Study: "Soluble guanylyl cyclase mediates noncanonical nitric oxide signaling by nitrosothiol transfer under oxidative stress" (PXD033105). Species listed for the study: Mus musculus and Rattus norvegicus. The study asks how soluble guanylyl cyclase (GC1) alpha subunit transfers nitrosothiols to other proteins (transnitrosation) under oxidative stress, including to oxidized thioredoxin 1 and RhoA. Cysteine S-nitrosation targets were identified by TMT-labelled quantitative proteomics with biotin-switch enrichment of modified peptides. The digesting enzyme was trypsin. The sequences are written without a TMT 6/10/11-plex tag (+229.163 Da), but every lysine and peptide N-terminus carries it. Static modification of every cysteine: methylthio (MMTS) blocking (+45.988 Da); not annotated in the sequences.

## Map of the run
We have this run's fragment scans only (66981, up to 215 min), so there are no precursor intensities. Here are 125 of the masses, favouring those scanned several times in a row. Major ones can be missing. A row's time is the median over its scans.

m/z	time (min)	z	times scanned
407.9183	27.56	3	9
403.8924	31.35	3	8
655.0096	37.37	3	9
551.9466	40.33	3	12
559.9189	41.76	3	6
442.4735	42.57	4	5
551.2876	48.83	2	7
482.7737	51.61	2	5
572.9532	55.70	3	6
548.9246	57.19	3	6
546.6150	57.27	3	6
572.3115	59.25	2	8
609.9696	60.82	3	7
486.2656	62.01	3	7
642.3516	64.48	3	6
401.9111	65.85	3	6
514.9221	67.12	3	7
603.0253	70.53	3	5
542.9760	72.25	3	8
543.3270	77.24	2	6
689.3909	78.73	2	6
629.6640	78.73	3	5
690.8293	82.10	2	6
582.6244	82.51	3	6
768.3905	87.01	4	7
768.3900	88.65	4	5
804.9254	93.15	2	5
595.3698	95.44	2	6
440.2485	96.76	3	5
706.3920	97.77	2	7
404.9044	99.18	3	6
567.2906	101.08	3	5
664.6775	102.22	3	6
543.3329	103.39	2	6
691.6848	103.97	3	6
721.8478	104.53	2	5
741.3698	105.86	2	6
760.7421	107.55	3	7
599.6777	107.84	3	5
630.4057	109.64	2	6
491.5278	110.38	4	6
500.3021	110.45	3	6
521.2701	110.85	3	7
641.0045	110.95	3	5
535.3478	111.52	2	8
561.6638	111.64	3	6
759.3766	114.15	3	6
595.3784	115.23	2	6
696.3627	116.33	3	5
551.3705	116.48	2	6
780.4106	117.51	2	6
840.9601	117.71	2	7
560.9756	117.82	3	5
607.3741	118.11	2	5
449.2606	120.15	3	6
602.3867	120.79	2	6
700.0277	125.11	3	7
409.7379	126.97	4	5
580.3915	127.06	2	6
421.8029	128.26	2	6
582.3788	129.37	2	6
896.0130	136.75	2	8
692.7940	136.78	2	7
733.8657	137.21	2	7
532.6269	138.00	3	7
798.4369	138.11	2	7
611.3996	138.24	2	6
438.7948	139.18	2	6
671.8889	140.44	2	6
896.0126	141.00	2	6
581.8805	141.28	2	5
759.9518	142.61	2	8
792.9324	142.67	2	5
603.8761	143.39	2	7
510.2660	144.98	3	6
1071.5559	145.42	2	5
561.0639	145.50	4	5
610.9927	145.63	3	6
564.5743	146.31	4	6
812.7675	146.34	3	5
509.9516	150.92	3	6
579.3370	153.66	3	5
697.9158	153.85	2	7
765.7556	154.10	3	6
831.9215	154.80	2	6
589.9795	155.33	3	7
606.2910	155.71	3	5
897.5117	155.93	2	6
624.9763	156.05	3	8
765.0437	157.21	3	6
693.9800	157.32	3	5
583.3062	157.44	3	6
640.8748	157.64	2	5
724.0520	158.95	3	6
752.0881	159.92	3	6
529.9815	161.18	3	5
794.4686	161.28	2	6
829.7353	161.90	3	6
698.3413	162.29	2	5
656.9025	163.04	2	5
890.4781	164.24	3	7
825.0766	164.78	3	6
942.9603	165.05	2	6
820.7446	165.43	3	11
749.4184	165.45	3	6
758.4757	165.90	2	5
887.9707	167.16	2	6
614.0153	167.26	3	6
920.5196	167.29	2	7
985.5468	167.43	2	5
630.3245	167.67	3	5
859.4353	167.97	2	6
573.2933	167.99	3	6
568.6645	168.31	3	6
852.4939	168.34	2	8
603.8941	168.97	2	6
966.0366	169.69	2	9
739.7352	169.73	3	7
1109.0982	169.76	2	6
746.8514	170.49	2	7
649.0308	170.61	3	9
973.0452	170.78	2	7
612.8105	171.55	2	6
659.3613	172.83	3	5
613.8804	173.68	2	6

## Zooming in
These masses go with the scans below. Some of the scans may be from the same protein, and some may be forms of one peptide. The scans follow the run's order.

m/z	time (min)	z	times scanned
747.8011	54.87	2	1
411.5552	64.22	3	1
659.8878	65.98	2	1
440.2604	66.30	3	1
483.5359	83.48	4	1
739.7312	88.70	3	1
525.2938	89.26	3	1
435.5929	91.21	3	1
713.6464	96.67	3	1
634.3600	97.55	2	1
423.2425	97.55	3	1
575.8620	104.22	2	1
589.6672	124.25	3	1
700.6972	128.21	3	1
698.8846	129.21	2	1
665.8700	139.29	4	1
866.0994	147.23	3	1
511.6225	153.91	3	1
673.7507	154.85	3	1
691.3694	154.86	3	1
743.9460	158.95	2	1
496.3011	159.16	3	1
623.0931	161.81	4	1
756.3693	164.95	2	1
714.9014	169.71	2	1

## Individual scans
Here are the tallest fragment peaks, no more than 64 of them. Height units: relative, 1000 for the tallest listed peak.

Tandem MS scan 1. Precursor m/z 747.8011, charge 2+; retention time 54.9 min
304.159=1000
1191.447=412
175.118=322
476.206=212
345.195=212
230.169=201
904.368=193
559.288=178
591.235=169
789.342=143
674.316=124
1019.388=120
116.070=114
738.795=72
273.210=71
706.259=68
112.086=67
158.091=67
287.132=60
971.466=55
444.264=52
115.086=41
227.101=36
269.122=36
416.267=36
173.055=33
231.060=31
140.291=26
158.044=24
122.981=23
Proposed peptide: DVDDDDDGDER
Confidence: 99%
Source protein: ATP-binding cassette sub-family F member 1 (Abcf1, Q6MG08, Rattus norvegicus)
Peaks accounted for: 112.086 [immonium R-17], 158.091 [y1-17], 173.055 [DG internal], 175.118 [y1], 230.169 [cleaved tag], 231.060 [DD internal], 287.132 [y2-17], 304.159 [y2], 345.195 [b1], 416.267 [a2], 444.264 [b2], 476.206 [y4], 559.288 [b3], 591.235 [y5], 674.316 [b4], 706.259 [y6], 738.795 [precursor-18^2], 789.342 [b5], 904.368 [b6], 1019.388 [b7], 1191.447 [b9]

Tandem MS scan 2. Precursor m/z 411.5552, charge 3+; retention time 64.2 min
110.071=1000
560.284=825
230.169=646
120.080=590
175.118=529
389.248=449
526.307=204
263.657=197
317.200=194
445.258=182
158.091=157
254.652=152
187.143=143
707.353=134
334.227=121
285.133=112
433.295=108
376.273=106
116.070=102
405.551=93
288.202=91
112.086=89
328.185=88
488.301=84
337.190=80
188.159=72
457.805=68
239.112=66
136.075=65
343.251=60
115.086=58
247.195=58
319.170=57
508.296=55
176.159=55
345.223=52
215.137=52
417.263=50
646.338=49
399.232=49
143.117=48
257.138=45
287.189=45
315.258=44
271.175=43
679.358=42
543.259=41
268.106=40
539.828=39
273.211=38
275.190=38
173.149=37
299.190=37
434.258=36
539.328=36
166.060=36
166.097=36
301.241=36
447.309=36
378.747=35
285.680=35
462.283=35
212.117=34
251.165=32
Proposed peptide: SQDFHTLR
Confidence: 99%
Source protein: Immunity-related GTPase family M protein (Irgm, Q6AYC2, Rattus norvegicus)
Peaks accounted for: 110.071 [immonium H], 112.086 [immonium R-17], 120.080 [immonium F], 158.091 [y1-17], 175.118 [y1], 187.143 [TL-28 internal], 215.137 [TL internal], 230.169 [cleaved tag], 239.112 [HT internal], 254.652 [y4-18^2], 257.138 [FH-28 internal], 263.657 [y4^2], 271.175 [y2-17], 285.133 [FH internal], 288.202 [y2], 317.200 [b1], 328.185 [y5-18^2], 337.190 [y5^2], 389.248 [y3], 405.551 [precursor-18^3], 417.263 [a2], 445.258 [b2], 508.296 [y4-18], 526.307 [y4], 543.259 [b3-17], 560.284 [b3], 679.358 [a4], 707.353 [b4]

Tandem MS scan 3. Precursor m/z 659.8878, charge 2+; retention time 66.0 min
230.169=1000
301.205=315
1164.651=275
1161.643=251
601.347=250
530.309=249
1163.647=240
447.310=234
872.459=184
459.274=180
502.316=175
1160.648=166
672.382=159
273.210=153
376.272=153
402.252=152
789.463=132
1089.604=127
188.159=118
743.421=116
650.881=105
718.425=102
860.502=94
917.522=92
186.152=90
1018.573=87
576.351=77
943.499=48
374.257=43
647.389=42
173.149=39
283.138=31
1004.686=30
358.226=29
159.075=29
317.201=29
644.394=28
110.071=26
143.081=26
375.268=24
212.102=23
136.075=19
Proposed peptide: ATGAAAAEAK
Confidence: 99%
Source protein: ATP-binding cassette sub-family F member 1 (Abcf1, Q6MG08, Rattus norvegicus)
Peaks accounted for: 143.081 [AA internal], 159.075 [TG internal], 230.169 [cleaved tag], 273.210 [a1], 301.205 [b1], 374.257 [a2], 376.272 [y1], 402.252 [b2], 447.310 [y2], 459.274 [b3], 502.316 [a4], 530.309 [b4], 576.351 [y3], 601.347 [b5], 647.389 [y4], 650.881 [precursor-18^2], 672.382 [b6], 718.425 [y5], 743.421 [b7], 789.463 [y6], 860.502 [y7], 872.459 [b8], 917.522 [y8], 943.499 [b9], 1018.573 [y9]

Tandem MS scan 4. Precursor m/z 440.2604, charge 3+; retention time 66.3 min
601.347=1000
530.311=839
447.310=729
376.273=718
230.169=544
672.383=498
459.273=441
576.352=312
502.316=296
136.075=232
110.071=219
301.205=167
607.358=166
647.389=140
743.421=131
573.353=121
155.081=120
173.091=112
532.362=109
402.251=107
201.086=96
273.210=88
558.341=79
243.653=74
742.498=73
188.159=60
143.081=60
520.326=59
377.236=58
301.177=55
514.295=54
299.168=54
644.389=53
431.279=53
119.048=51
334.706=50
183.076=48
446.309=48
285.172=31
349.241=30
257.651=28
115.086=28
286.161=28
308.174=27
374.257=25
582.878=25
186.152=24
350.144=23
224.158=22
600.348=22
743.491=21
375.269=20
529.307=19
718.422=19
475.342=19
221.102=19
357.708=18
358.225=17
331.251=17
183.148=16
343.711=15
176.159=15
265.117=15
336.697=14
Same neutral mass as scan 3, in a different charge state and at about the same time. Shared peaks include scan 3's b5, b6, b7, y1, y2, y3, y4 and y5.
Proposed peptide: ATGAAAAEAK
Confidence: 99%
Source protein: ATP-binding cassette sub-family F member 1 (Abcf1, Q6MG08, Rattus norvegicus)
Peaks accounted for: 115.086 [AA-28 internal], 143.081 [AA internal], 173.091 [AE-28 internal], 183.076 [AE-18 internal], 201.086 [AE internal], 224.158 [y2^2], 230.169 [cleaved tag], 273.210 [a1], 301.205 [b1], 374.257 [a2], 376.273 [y1], 402.251 [b2], 431.279 [a3], 447.310 [y2], 459.273 [b3], 502.316 [a4], 530.311 [b4], 558.341 [y3-18], 573.353 [a5], 576.352 [y3], 601.347 [b5], 644.389 [a6], 647.389 [y4], 672.383 [b6], 718.422 [y5], 743.421 [b7]

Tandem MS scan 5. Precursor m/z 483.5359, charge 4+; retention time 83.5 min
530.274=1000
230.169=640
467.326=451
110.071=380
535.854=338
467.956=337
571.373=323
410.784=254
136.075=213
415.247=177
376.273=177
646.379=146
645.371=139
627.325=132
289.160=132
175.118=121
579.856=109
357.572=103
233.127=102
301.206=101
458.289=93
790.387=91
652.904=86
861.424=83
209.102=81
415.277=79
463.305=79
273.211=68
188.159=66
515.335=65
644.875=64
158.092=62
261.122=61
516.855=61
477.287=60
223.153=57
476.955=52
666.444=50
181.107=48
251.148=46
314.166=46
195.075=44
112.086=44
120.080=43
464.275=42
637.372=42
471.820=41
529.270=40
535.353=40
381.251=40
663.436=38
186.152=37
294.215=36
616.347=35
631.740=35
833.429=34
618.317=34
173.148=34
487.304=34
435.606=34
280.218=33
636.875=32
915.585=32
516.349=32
Proposed peptide: ANDPYAHLSKK
Confidence: 98%
Source protein: ATP-binding cassette sub-family F member 1 (Abcf1, Q6MG08, Rattus norvegicus)
Peaks accounted for: 110.071 [immonium H], 136.075 [immonium Y], 181.107 [AH-28 internal], 209.102 [AH internal], 223.153 [HL-28 internal], 230.169 [cleaved tag], 233.127 [PY-28 internal], 251.148 [HL internal], 261.122 [PY internal], 273.211 [a1], 301.206 [b1], 357.572 [y5^3], 376.273 [y1], 381.251 [y6^3], 410.784 [y3^2], 415.247 [b2], 435.606 [y7^3], 467.326 [y4^2], 467.956 [y8^3], 530.274 [b3], 535.854 [y5^2], 571.373 [y6^2], 627.325 [b4], 652.904 [y7^2], 790.387 [b5], 833.429 [a6], 861.424 [b6]

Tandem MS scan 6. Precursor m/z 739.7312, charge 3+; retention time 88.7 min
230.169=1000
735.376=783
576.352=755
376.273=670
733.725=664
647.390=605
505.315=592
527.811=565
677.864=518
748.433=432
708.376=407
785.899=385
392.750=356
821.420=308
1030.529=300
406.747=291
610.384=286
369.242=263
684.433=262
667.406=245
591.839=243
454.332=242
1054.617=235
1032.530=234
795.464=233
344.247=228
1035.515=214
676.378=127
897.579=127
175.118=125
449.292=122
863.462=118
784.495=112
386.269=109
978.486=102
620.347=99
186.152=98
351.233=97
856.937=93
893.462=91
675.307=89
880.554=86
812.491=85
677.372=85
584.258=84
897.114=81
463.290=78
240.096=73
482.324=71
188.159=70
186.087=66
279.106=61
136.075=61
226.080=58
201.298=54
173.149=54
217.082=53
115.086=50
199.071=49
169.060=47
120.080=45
Proposed peptide: RLQGQLEQGDDTAAEK
Confidence: 99%
Source protein: ATP-binding cassette sub-family F member 1 (Abcf1, Q6MG08, Rattus norvegicus)
Peaks accounted for: 186.087 [QG internal], 199.071 [DT-18 internal], 217.082 [DT internal], 230.169 [cleaved tag], 376.273 [y1], 386.269 [b1], 406.747 [b5^2], 463.290 [b6^2], 482.324 [b2-17], 505.315 [y2], 527.811 [b7^2], 576.352 [y3], 591.839 [b8^2], 610.384 [b3-17], 620.347 [b9^2], 647.390 [y4], 667.406 [b4-17], 677.864 [b10^2], 684.433 [b4], 733.725 [precursor-18^3], 735.376 [b11^2], 748.433 [y5], 784.495 [a5], 785.899 [b12^2], 795.464 [b5-17], 812.491 [b5], 821.420 [b13^2], 856.937 [b14^2], 863.462 [y6], 978.486 [y7], 1035.515 [y8], 1054.617 [b7]

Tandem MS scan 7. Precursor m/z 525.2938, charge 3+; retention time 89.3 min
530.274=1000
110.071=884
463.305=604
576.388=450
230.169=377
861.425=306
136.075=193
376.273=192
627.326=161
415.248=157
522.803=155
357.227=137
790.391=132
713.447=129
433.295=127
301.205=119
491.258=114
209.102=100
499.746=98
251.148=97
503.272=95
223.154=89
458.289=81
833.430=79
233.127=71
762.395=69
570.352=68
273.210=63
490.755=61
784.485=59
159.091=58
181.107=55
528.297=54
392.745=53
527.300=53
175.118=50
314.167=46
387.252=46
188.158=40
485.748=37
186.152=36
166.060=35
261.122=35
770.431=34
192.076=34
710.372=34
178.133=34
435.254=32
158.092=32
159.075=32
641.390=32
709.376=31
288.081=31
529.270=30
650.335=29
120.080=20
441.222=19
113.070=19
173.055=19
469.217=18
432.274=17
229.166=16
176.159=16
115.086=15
Relative to scan 5, this peptide measures about 357.25 Da lighter. Recurring here: that scan's b1, b2, b3, b4, b5, b6 and y1. Shifted by that mass, divided by the ion's charge: scan 5's y5^2 to 357.227 (y4^2 here), y6^2 to 392.745 (y5^2 here).
Proposed peptide: ANDPYAHLSK
Confidence: 99%
Source protein: ATP-binding cassette sub-family F member 1 (Abcf1, Q6MG08, Rattus norvegicus)
Peaks accounted for: 110.071 [immonium H], 136.075 [immonium Y], 181.107 [AH-28 internal], 209.102 [AH internal], 223.154 [y2-18^2], 230.169 [cleaved tag], 233.127 [PY-28 internal], 251.148 [HL internal], 261.122 [PY internal], 273.210 [a1], 301.205 [b1], 357.227 [y4^2], 376.273 [y1], 387.252 [a2], 392.745 [y5^2], 415.248 [b2], 463.305 [y2], 469.217 [PYAH internal], 499.746 [b7^2], 522.803 [y7^2], 530.274 [b3], 576.388 [y3], 627.326 [b4], 713.447 [y4], 762.395 [a5], 784.485 [y5], 790.391 [b5], 833.430 [a6], 861.425 [b6]

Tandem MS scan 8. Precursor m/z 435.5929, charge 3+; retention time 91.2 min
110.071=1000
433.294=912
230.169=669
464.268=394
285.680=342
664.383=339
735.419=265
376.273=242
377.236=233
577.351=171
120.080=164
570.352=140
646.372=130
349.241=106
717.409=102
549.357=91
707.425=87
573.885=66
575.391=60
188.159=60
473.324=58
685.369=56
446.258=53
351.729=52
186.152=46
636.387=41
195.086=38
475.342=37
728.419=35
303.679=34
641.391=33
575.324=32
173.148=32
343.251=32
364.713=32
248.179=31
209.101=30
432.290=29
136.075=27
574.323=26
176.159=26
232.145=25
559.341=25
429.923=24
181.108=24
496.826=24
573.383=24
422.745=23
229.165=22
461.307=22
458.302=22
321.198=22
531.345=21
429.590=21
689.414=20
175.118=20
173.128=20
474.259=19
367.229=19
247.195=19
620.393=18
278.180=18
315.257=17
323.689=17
Proposed peptide: FSISAHGK
Confidence: 99%
Source protein: ATP-binding cassette sub-family F member 1 (Abcf1, Q6MG08, Rattus norvegicus)
Peaks accounted for: 110.071 [immonium H], 120.080 [immonium F], 181.108 [AH-28 internal], 195.086 [HG internal], 209.101 [AH internal], 230.169 [cleaved tag], 285.680 [y3^2], 321.198 [y4^2], 349.241 [a1], 364.713 [y5^2], 376.273 [y1], 377.236 [b1], 429.590 [precursor-18^3], 429.923 [precursor-18^3 iso1], 433.294 [y2], 446.258 [b2-18], 464.268 [b2], 549.357 [a3], 559.341 [b3-18], 570.352 [y3], 577.351 [b3], 636.387 [a4], 641.391 [y4], 646.372 [b4-18], 664.383 [b4], 707.425 [a5], 717.409 [b5-18], 728.419 [y5], 735.419 [b5]

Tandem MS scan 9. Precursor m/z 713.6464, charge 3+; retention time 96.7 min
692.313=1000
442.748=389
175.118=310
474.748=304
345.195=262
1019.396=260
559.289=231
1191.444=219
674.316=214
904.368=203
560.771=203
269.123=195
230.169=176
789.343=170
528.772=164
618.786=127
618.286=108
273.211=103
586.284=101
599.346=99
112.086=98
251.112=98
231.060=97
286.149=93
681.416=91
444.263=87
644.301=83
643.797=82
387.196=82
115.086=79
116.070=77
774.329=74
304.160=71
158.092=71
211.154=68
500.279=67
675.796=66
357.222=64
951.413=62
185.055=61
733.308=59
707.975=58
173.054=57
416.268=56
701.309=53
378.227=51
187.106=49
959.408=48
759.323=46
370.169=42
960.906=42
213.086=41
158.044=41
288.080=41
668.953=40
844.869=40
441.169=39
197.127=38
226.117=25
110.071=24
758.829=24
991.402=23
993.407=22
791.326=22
Against scan 1, the neutral mass is about 644.33 Da heavier. Shared peaks include that scan's b3, b4, b5, b6, b7, b9, y1 and y2.
Proposed peptide: DVDDDDDGDERVLM[Oxidation]ER
Confidence: 99%
Source protein: ATP-binding cassette sub-family F member 1 (Abcf1, Q6MG08, Rattus norvegicus)
Peaks accounted for: 112.086 [immonium R-17], 158.092 [y1-17], 173.054 [DG internal], 175.118 [y1], 230.169 [cleaved tag], 231.060 [DD internal], 286.149 [y2-18], 288.080 [DDG internal], 304.160 [y2], 345.195 [b1], 387.196 [y3-64], 416.268 [a2], 442.748 [y7-64^2], 444.263 [b2], 474.748 [y7^2], 500.279 [y4-64], 528.772 [y9-64^2], 559.289 [b3], 560.771 [y9^2], 586.284 [y10-64^2], 599.346 [y5-64], 618.286 [y10^2], 618.786 [y10^2 iso1], 643.797 [y11-64^2], 644.301 [y11-64^2 iso1], 674.316 [b4], 675.796 [y11^2], 692.313 [precursor-64^3], 701.309 [y12-64^2], 707.975 [precursor-17^3], 733.308 [y12^2], 789.343 [b5], 844.869 [b13^2], 904.368 [b6], 991.402 [a7], 1019.396 [b7], 1191.444 [b9]

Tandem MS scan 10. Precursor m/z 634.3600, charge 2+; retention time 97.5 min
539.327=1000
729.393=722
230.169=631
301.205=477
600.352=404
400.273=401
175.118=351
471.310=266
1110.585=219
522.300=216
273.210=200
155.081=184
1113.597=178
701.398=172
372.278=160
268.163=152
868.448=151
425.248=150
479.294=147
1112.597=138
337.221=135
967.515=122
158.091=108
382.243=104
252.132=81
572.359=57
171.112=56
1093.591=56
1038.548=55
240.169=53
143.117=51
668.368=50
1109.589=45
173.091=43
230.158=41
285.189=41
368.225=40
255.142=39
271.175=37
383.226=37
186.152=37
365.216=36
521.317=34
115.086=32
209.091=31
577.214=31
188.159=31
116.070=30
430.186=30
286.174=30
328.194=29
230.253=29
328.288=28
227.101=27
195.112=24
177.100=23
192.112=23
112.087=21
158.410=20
Proposed peptide: AVAEEPPGLR
Confidence: 99%
Source protein: ATP-binding cassette sub-family F member 1 (Abcf1, Q6MG08, Rattus norvegicus)
Peaks accounted for: 112.087 [immonium R-17], 143.117 [VA-28 internal], 155.081 [PG internal], 158.091 [y1-17], 171.112 [VA internal], 175.118 [y1], 195.112 [PP internal], 209.091 [EP-18 internal], 227.101 [EP internal], 230.169 [cleaved tag], 252.132 [PPG internal], 268.163 [PGL internal], 271.175 [y2-17], 273.210 [a1], 301.205 [b1], 328.194 [y3-17], 365.216 [PPGL internal], 372.278 [a2], 400.273 [b2], 425.248 [y4-17], 471.310 [b3], 522.300 [y5-17], 539.327 [y5], 572.359 [a4], 600.352 [b4], 668.368 [y6], 701.398 [a5], 729.393 [b5], 868.448 [y8], 967.515 [y9]

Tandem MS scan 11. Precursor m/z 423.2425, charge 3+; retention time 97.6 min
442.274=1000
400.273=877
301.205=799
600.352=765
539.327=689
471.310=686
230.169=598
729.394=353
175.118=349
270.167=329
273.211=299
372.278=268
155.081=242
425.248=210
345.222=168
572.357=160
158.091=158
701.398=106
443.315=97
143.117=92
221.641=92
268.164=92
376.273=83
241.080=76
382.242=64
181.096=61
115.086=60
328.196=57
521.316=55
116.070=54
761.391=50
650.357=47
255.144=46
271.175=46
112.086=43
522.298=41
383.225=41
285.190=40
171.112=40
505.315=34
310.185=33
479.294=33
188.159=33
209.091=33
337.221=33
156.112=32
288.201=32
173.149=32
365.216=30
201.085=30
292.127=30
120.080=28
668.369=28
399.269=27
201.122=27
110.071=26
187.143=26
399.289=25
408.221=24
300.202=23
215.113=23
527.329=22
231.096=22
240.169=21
The same neutral mass as scan 10, at another charge and at about the same time. The peaks in common include that scan's b1, b2, b3, b4, b5, y1, y5 and y6.
Proposed peptide: AVAEEPPGLR
Confidence: 99%
Source protein: ATP-binding cassette sub-family F member 1 (Abcf1, Q6MG08, Rattus norvegicus)
Peaks accounted for: 112.086 [immonium R-17], 143.117 [VA-28 internal], 155.081 [PG internal], 158.091 [y1-17], 171.112 [VA internal], 175.118 [y1], 201.085 [AE internal], 221.641 [y4^2], 230.169 [cleaved tag], 268.164 [PGL internal], 270.167 [y5^2], 271.175 [y2-17], 273.211 [a1], 288.201 [y2], 301.205 [b1], 328.196 [y3-17], 345.222 [y3], 365.216 [PPGL internal], 372.278 [a2], 400.273 [b2], 425.248 [y4-17], 442.274 [y4], 443.315 [a3], 471.310 [b3], 522.298 [y5-17], 539.327 [y5], 572.357 [a4], 600.352 [b4], 650.357 [y6-18], 668.369 [y6], 701.398 [a5], 729.394 [b5]

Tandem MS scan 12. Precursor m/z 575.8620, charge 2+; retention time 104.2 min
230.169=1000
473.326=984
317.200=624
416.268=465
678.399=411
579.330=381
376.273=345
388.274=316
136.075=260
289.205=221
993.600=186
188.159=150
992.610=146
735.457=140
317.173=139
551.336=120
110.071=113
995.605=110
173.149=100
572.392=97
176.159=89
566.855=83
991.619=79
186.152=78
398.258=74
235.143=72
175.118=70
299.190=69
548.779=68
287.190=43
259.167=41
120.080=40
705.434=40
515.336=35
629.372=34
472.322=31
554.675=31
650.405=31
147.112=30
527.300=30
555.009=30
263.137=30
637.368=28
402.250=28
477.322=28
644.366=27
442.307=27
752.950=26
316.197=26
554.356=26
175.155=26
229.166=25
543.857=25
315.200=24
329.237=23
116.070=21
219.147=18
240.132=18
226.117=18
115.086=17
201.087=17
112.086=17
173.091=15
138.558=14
Proposed peptide: unassigned

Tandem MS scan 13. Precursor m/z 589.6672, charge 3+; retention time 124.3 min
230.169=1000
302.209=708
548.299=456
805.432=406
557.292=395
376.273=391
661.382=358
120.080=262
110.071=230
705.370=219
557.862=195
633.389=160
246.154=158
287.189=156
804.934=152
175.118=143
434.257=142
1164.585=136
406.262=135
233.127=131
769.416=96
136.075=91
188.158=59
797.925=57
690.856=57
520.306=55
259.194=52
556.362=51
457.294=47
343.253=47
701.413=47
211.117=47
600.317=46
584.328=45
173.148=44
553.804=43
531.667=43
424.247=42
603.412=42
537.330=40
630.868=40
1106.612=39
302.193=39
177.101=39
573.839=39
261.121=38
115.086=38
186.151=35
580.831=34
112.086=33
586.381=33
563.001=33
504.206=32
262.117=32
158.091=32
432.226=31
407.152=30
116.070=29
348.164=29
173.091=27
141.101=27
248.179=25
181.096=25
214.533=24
Proposed peptide: GFNLPYQDARK
Confidence: 99%
Source protein: ATP-binding cassette sub-family F member 1 (Abcf1, Q6MG08, Rattus norvegicus)
Peaks accounted for: 112.086 [immonium R-17], 120.080 [immonium F], 136.075 [immonium Y], 230.169 [cleaved tag], 233.127 [PY-28 internal], 259.194 [a1], 261.121 [PY internal], 262.117 [FN internal], 287.189 [b1], 302.209 [y3^2], 376.273 [y1], 406.262 [a2], 407.152 [YQD internal], 434.257 [b2], 504.206 [PYQD internal], 520.306 [a3], 548.299 [b3], 553.804 [y7^2], 586.381 [y3-17], 603.412 [y3], 633.389 [a4], 661.382 [b4], 701.413 [y4-17], 1106.612 [y7], 1164.585 [b8]

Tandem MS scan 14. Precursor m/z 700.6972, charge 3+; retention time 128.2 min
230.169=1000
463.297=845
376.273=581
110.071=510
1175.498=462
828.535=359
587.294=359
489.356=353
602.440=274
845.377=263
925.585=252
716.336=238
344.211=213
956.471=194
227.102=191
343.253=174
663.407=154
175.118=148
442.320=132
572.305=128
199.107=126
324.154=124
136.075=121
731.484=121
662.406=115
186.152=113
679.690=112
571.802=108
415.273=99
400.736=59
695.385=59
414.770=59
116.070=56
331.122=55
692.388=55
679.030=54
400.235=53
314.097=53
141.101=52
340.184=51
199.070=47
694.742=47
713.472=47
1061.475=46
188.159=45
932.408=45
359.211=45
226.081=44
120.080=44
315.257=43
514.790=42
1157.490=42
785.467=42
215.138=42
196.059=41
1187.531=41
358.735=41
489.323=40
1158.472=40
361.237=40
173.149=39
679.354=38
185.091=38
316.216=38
Proposed peptide: NQDEESQDPPELLK
Confidence: 99%
Source protein: ATP-binding cassette sub-family F member 1 (Abcf1, Q6MG08, Rattus norvegicus)
Peaks accounted for: 199.107 [PE-28 internal], 227.102 [PE internal], 230.169 [cleaved tag], 316.216 [a1], 324.154 [PPE internal], 331.122 [SQD internal], 340.184 [PEL internal], 344.211 [b1], 376.273 [y1], 414.770 [y5^2], 463.297 [y6^2], 489.356 [y2], 587.294 [b3], 602.440 [y3], 713.472 [y4-18], 716.336 [b4], 731.484 [y4], 828.535 [y5], 845.377 [b5], 925.585 [y6], 932.408 [b6], 1157.490 [b8-18], 1158.472 [b8-17], 1175.498 [b8]

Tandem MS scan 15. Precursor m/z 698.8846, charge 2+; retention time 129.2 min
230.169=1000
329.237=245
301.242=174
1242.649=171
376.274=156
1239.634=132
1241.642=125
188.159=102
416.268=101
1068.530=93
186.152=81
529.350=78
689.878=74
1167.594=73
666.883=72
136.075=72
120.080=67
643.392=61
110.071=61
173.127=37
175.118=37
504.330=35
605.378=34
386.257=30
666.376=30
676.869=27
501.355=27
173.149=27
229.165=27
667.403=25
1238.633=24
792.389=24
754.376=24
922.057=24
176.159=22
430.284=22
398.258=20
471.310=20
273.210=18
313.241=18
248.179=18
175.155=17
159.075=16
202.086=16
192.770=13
Proposed peptide: VSLNCTQK
Confidence: 99%
Source protein: NIF3-like protein 1 (Nif3l1, Q4V7D6, Rattus norvegicus)
Peaks accounted for: 230.169 [cleaved tag], 301.242 [a1], 329.237 [b1], 376.274 [y1], 398.258 [b2-18], 416.268 [b2], 501.355 [a3], 504.330 [y2], 529.350 [b3], 605.378 [y3], 643.392 [b4], 689.878 [precursor-18^2], 754.376 [y4], 792.389 [b5], 1068.530 [y7]

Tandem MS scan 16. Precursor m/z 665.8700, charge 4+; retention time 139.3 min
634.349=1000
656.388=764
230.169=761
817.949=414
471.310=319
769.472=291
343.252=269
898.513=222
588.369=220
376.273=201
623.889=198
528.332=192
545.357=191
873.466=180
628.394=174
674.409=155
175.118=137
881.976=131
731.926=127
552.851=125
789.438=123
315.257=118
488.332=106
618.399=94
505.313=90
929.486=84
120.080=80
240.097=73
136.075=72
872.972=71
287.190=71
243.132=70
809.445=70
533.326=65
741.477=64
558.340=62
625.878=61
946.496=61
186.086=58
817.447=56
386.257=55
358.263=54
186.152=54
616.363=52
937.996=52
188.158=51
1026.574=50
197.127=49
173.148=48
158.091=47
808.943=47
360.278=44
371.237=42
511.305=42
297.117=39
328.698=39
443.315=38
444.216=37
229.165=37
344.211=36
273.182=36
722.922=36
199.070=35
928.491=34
Proposed peptide: LQGQLEQGDDTAAEKLEK
Confidence: 99%
Source protein: ATP-binding cassette sub-family F member 1 (Abcf1, Q6MG08, Rattus norvegicus)
Peaks accounted for: 158.091 [QG-28 internal], 186.086 [QG internal], 230.169 [cleaved tag], 243.132 [LE internal], 315.257 [a1], 343.252 [b1], 358.263 [y1-18], 376.273 [y1], 443.315 [a2], 471.310 [b2], 488.332 [y4^2], 505.313 [y2], 511.305 [b3-17], 528.332 [b3], 552.851 [y5^2], 558.340 [AEK internal], 588.369 [y6^2], 618.399 [y3], 623.889 [y7^2], 628.394 [a4], 656.388 [b4], 674.409 [y8^2], 722.922 [y9-18^2], 731.926 [y9^2], 741.477 [a5], 769.472 [b5], 789.438 [y10^2], 808.943 [y11-18^2], 809.445 [y11-18^2 iso1], 817.949 [y11^2], 872.972 [y12-18^2], 873.466 [y12-17^2], 881.976 [y12^2], 898.513 [b6], 946.496 [y13^2], 1026.574 [b7]

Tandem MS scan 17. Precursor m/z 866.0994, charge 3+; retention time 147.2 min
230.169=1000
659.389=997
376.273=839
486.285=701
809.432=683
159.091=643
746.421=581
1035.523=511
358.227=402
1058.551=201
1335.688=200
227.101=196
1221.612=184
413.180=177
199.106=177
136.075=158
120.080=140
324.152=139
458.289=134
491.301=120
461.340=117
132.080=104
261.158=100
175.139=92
Proposed peptide: QQPPEPEWIGDGEGTSPADK
Confidence: 90%
Source protein: ATP-binding cassette sub-family F member 1 (Abcf1, Q6MG08, Rattus norvegicus)
Peaks accounted for: 159.091 [immonium W], 199.106 [PE-28 internal], 227.101 [PE internal], 230.169 [cleaved tag], 324.152 [PPE internal], 358.227 [b1], 376.273 [y1], 413.180 [PEW internal], 458.289 [a2], 486.285 [b2], 491.301 [y2], 659.389 [y4], 746.421 [y5], 809.432 [b5], 1035.523 [b7], 1221.612 [b8]

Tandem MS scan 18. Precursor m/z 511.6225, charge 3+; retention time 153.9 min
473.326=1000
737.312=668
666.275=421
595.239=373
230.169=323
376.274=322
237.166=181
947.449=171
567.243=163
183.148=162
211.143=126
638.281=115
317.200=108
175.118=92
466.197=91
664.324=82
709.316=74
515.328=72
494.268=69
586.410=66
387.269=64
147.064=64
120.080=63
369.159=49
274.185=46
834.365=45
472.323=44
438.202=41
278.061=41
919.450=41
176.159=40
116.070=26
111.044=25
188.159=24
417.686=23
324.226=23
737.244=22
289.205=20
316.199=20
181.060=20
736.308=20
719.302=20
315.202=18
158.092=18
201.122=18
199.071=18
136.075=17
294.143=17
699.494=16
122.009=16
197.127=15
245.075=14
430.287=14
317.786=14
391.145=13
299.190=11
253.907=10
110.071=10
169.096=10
Proposed peptide: SCEAAPLLPK
Confidence: 99%
Source protein: Immunity-related GTPase family M protein (Irgm, Q6AYC2, Rattus norvegicus)
Peaks accounted for: 169.096 [AP internal], 183.148 [PL-28 internal], 211.143 [PL internal], 230.169 [cleaved tag], 237.166 [y2^2], 289.205 [a1], 317.200 [b1], 324.226 [PLL internal], 376.274 [y1], 438.202 [a2], 466.197 [b2], 473.326 [y2], 567.243 [a3], 586.410 [y3], 595.239 [b3], 638.281 [a4], 666.275 [b4], 699.494 [y4], 709.316 [a5], 719.302 [b5-18], 737.312 [b5], 834.365 [b6], 919.450 [a7], 947.449 [b7]

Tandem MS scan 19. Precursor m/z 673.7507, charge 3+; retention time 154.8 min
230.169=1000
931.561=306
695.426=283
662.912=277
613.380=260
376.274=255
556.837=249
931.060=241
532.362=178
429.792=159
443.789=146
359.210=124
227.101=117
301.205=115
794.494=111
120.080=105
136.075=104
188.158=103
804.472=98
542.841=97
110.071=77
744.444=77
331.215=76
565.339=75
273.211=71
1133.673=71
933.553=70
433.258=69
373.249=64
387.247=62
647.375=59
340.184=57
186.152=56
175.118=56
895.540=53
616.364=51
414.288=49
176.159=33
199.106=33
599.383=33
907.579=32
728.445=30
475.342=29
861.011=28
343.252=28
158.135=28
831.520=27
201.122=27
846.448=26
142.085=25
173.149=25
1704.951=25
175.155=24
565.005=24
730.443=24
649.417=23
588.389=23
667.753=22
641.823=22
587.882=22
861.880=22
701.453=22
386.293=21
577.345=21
Proposed peptide: EGKLPELVYGVK
Confidence: 99%
Source protein: Immunity-related GTPase family M protein (Irgm, Q6AYC2, Rattus norvegicus)
Peaks accounted for: 136.075 [immonium Y], 230.169 [cleaved tag], 331.215 [a1], 340.184 [LPE internal], 359.210 [b1], 376.274 [y1], 387.247 [b3^2], 443.789 [b4^2], 475.342 [y2], 532.362 [y3], 556.837 [b6^2], 613.380 [b7^2], 662.912 [b8^2], 667.753 [precursor-18^3], 695.426 [y4], 744.444 [b9^2], 794.494 [y5], 907.579 [y6], 1133.673 [y8]

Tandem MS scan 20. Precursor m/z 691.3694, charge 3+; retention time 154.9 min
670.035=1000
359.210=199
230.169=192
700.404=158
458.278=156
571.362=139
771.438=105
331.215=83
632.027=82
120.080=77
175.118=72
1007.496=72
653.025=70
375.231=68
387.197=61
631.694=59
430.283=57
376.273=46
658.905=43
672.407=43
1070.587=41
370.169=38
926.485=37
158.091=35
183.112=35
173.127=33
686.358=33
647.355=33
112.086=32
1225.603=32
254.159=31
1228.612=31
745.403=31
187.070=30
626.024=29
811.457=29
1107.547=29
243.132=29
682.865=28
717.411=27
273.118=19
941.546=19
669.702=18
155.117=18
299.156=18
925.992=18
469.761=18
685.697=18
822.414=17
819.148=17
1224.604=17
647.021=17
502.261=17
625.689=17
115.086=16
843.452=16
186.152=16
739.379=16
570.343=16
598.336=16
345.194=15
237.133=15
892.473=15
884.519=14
Proposed peptide: EVLEALGEVM[Oxidation]VNRPRD
Confidence: 99%
Source protein: ATP-binding cassette sub-family F member 1 (Abcf1, Q6MG08, Rattus norvegicus)
Peaks accounted for: 112.086 [immonium R-17], 230.169 [cleaved tag], 273.118 [y2-17], 331.215 [a1], 359.210 [b1], 370.169 [y3-17], 387.197 [y3], 430.283 [a2], 458.278 [b2], 571.362 [b3], 670.035 [precursor-64^3], 672.407 [a4], 685.697 [precursor-17^3], 700.404 [b4], 739.379 [y6-17], 771.438 [b5], 843.452 [b13^2], 884.519 [b6], 941.546 [b7], 1070.587 [b8]

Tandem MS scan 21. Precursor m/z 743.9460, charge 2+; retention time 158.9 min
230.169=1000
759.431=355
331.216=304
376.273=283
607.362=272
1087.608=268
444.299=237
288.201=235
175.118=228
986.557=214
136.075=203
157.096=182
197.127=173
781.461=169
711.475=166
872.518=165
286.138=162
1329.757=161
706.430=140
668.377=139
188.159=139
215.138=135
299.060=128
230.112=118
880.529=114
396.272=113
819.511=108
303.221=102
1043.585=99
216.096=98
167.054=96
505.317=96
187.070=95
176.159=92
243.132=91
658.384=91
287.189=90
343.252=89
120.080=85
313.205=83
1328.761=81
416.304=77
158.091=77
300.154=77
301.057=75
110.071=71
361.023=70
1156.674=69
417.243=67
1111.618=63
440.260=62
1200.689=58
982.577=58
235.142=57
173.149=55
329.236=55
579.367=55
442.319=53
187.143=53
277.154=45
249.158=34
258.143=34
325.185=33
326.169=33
Proposed peptide: TLYVIYEK
Confidence: 99%
Source protein: Immunity-related GTPase family M protein (Irgm, Q6AYC2, Rattus norvegicus)
Peaks accounted for: 136.075 [immonium Y], 230.169 [cleaved tag], 303.221 [a1], 331.216 [b1], 376.273 [y1], 416.304 [a2], 444.299 [b2], 505.317 [y2], 579.367 [a3], 607.362 [b3], 668.377 [y3], 706.430 [b4], 781.461 [y4], 819.511 [b5], 880.529 [y5], 982.577 [b6], 1043.585 [y6], 1111.618 [b7], 1156.674 [y7]

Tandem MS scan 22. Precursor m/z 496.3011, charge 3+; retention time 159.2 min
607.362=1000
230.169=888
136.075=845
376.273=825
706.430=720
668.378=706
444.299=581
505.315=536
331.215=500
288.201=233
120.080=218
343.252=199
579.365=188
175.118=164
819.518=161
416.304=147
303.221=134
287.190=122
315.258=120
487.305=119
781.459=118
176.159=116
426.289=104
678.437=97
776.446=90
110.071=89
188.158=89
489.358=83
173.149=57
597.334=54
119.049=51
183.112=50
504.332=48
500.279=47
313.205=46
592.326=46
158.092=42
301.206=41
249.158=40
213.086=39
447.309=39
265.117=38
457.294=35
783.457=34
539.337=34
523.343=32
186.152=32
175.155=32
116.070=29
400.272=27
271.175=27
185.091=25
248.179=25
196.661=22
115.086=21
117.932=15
The same neutral mass as scan 21, at another charge and at about the same time. Shared peaks include that scan's b2, b3, b4, b5, y1, y2, y3 and y4.
Proposed peptide: TLYVIYEK
Confidence: 99%
Source protein: Immunity-related GTPase family M protein (Irgm, Q6AYC2, Rattus norvegicus)
Peaks accounted for: 136.075 [immonium Y], 230.169 [cleaved tag], 303.221 [a1], 331.215 [b1], 376.273 [y1], 416.304 [a2], 426.289 [b2-18], 444.299 [b2], 487.305 [y2-18], 505.315 [y2], 579.365 [a3], 607.362 [b3], 668.378 [y3], 678.437 [a4], 706.430 [b4], 781.459 [y4], 819.518 [b5]

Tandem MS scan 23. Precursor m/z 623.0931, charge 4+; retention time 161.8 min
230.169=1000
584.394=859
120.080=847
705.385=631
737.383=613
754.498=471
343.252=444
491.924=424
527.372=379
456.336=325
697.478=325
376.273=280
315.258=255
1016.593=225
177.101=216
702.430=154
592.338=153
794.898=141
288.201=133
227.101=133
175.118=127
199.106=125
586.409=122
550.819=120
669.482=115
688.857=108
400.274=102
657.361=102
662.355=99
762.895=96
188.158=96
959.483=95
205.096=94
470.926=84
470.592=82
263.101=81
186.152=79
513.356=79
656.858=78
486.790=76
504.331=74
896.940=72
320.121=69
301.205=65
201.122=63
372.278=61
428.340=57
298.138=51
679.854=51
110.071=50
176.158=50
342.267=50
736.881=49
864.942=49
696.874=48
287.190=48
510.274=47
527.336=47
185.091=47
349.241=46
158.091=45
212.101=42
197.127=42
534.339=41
Proposed peptide: ILAGLGFDPEM[Oxidation]QNRPTQK
Confidence: 99%
Source protein: ATP-binding cassette sub-family F member 1 (Abcf1, Q6MG08, Rattus norvegicus)
Peaks accounted for: 120.080 [immonium F], 177.101 [GF-28 internal], 199.106 [PT internal], 205.096 [GF internal], 227.101 [PE internal], 230.169 [cleaved tag], 263.101 [FD internal], 315.258 [a1], 320.121 [GFD internal], 343.252 [b1], 376.273 [y1], 428.340 [a2], 456.336 [b2], 486.790 [y6^2], 491.924 [y10^3], 504.331 [y2], 527.372 [b3], 550.819 [y7^2], 584.394 [b4], 656.858 [y9-64^2], 657.361 [y9-64^2 iso1], 669.482 [a5], 679.854 [y9-18^2], 688.857 [y9^2], 697.478 [b5], 702.430 [y4], 705.385 [y10-64^2], 737.383 [y10^2], 754.498 [b6], 762.895 [y11-64^2], 794.898 [y11^2], 864.942 [y13-64^2], 896.940 [y13^2], 1016.593 [b8]

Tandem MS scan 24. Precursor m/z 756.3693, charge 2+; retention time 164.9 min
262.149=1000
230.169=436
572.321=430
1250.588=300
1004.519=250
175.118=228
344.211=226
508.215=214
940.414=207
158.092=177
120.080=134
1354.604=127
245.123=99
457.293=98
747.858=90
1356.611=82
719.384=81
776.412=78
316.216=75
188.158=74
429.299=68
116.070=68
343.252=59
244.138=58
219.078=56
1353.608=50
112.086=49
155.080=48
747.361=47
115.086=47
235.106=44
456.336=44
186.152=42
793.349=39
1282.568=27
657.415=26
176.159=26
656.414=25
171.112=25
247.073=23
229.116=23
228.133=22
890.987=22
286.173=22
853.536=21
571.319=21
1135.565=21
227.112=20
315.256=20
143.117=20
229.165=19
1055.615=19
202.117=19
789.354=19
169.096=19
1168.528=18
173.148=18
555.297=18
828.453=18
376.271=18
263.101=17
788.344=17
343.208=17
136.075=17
Proposed peptide: NLDFGIDMDSR
Confidence: 99%
Source protein: ATP-binding cassette sub-family F member 1 (Abcf1, Q6MG08, Rattus norvegicus)
Peaks accounted for: 112.086 [immonium R-17], 120.080 [immonium F], 143.117 [GI-28 internal], 158.092 [y1-17], 171.112 [GI internal], 175.118 [y1], 219.078 [DM-28 internal], 229.116 [LD internal], 230.169 [cleaved tag], 235.106 [DF-28 internal], 244.138 [y2-18], 245.123 [y2-17], 247.073 [DM internal], 262.149 [y2], 263.101 [DF internal], 316.216 [a1], 344.211 [b1], 429.299 [a2], 457.293 [b2], 508.215 [y4], 555.297 [b3-17], 572.321 [b3], 719.384 [b4], 747.361 [precursor-18^2], 747.858 [precursor-17^2], 776.412 [b5], 793.349 [y7], 940.414 [y8], 1004.519 [b7], 1135.565 [b8], 1168.528 [y10], 1250.588 [b9]

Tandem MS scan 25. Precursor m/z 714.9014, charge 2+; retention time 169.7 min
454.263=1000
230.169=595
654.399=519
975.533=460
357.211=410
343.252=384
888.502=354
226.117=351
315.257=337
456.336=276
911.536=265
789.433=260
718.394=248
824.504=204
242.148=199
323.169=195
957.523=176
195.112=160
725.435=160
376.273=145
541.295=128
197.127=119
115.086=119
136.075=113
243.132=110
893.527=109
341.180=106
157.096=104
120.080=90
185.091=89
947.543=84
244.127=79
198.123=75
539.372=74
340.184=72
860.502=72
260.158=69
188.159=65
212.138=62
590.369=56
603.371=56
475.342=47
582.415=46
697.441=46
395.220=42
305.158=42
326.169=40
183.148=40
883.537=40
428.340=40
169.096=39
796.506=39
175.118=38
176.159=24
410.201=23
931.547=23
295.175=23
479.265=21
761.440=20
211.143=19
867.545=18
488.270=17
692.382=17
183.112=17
Proposed peptide: ILM[Oxidation]DAVSPPQI
Confidence: 99%
Source protein: Immunity-related GTPase family M protein (Irgm, Q6AYC2, Rattus norvegicus)
Peaks accounted for: 157.096 [SP-28 internal], 185.091 [SP internal], 195.112 [PP internal], 198.123 [PQ-28 internal], 226.117 [PQ internal], 230.169 [cleaved tag], 242.148 [y2-18], 243.132 [y2-17], 260.158 [y2], 315.257 [a1], 323.169 [PPQ internal], 340.184 [y3-17], 343.252 [b1], 357.211 [y3], 410.201 [SPPQ internal], 428.340 [a2], 454.263 [y4], 456.336 [b2], 539.372 [b3-64], 541.295 [y5], 603.371 [b3], 654.399 [b4-64], 718.394 [b4], 725.435 [b5-64], 761.440 [a5], 789.433 [b5], 824.504 [b6-64], 860.502 [a6], 888.502 [b6], 911.536 [b7-64], 947.543 [a7], 957.523 [b7-18], 975.533 [b7]

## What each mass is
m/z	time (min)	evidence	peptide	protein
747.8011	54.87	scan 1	DVDDDDDGDER	Abcf1
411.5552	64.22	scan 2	SQDFHTLR	Irgm
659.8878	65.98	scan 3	ATGAAAAEAK	Abcf1
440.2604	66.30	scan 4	ATGAAAAEAK	Abcf1
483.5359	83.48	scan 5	ANDPYAHLSKK	Abcf1
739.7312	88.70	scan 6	RLQGQLEQGDDTAAEK	Abcf1
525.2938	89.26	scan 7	ANDPYAHLSK	Abcf1
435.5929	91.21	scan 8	FSISAHGK	Abcf1
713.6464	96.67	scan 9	DVDDDDDGDERVLM[Oxidation]ER	Abcf1
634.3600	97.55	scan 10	AVAEEPPGLR	Abcf1
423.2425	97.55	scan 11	AVAEEPPGLR	Abcf1
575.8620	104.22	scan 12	unknown	-
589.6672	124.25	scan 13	GFNLPYQDARK	Abcf1
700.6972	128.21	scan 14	NQDEESQDPPELLK	Abcf1
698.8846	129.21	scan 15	VSLNCTQK	Nif3l1
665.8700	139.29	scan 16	LQGQLEQGDDTAAEKLEK	Abcf1
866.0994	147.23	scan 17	QQPPEPEWIGDGEGTSPADK	Abcf1
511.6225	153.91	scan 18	SCEAAPLLPK	Irgm
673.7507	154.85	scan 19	EGKLPELVYGVK	Irgm
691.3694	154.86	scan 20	EVLEALGEVM[Oxidation]VNRPRD	Abcf1
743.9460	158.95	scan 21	TLYVIYEK	Irgm
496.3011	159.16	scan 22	TLYVIYEK	Irgm
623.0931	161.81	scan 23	ILAGLGFDPEM[Oxidation]QNRPTQK	Abcf1
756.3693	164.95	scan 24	NLDFGIDMDSR	Abcf1
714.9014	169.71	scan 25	ILM[Oxidation]DAVSPPQI	Irgm

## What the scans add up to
- Scans 1, 3, 4, 5, 6, 7, 8, 9, 10, 11, 13, 14, 16, 17, 20, 23 and 24: 15 peptides of ATP-binding cassette sub-family F member 1 (Abcf1, Q6MG08, Rattus norvegicus). These scans cover residues 7-26, 85-100, 166-175, 240-250, 303-310, 390-408, 415-424, 428-445, 584-597, 637-647, 708-718 and 824-839 of its 839 residues.
- Scans 2, 18, 19, 21, 22 and 25: 5 peptides of Immunity-related GTPase family M protein (Irgm, Q6AYC2, Rattus norvegicus). These scans cover residues 7-16, 57-68, 265-272, 340-347 and 401-411 of its 411 residues.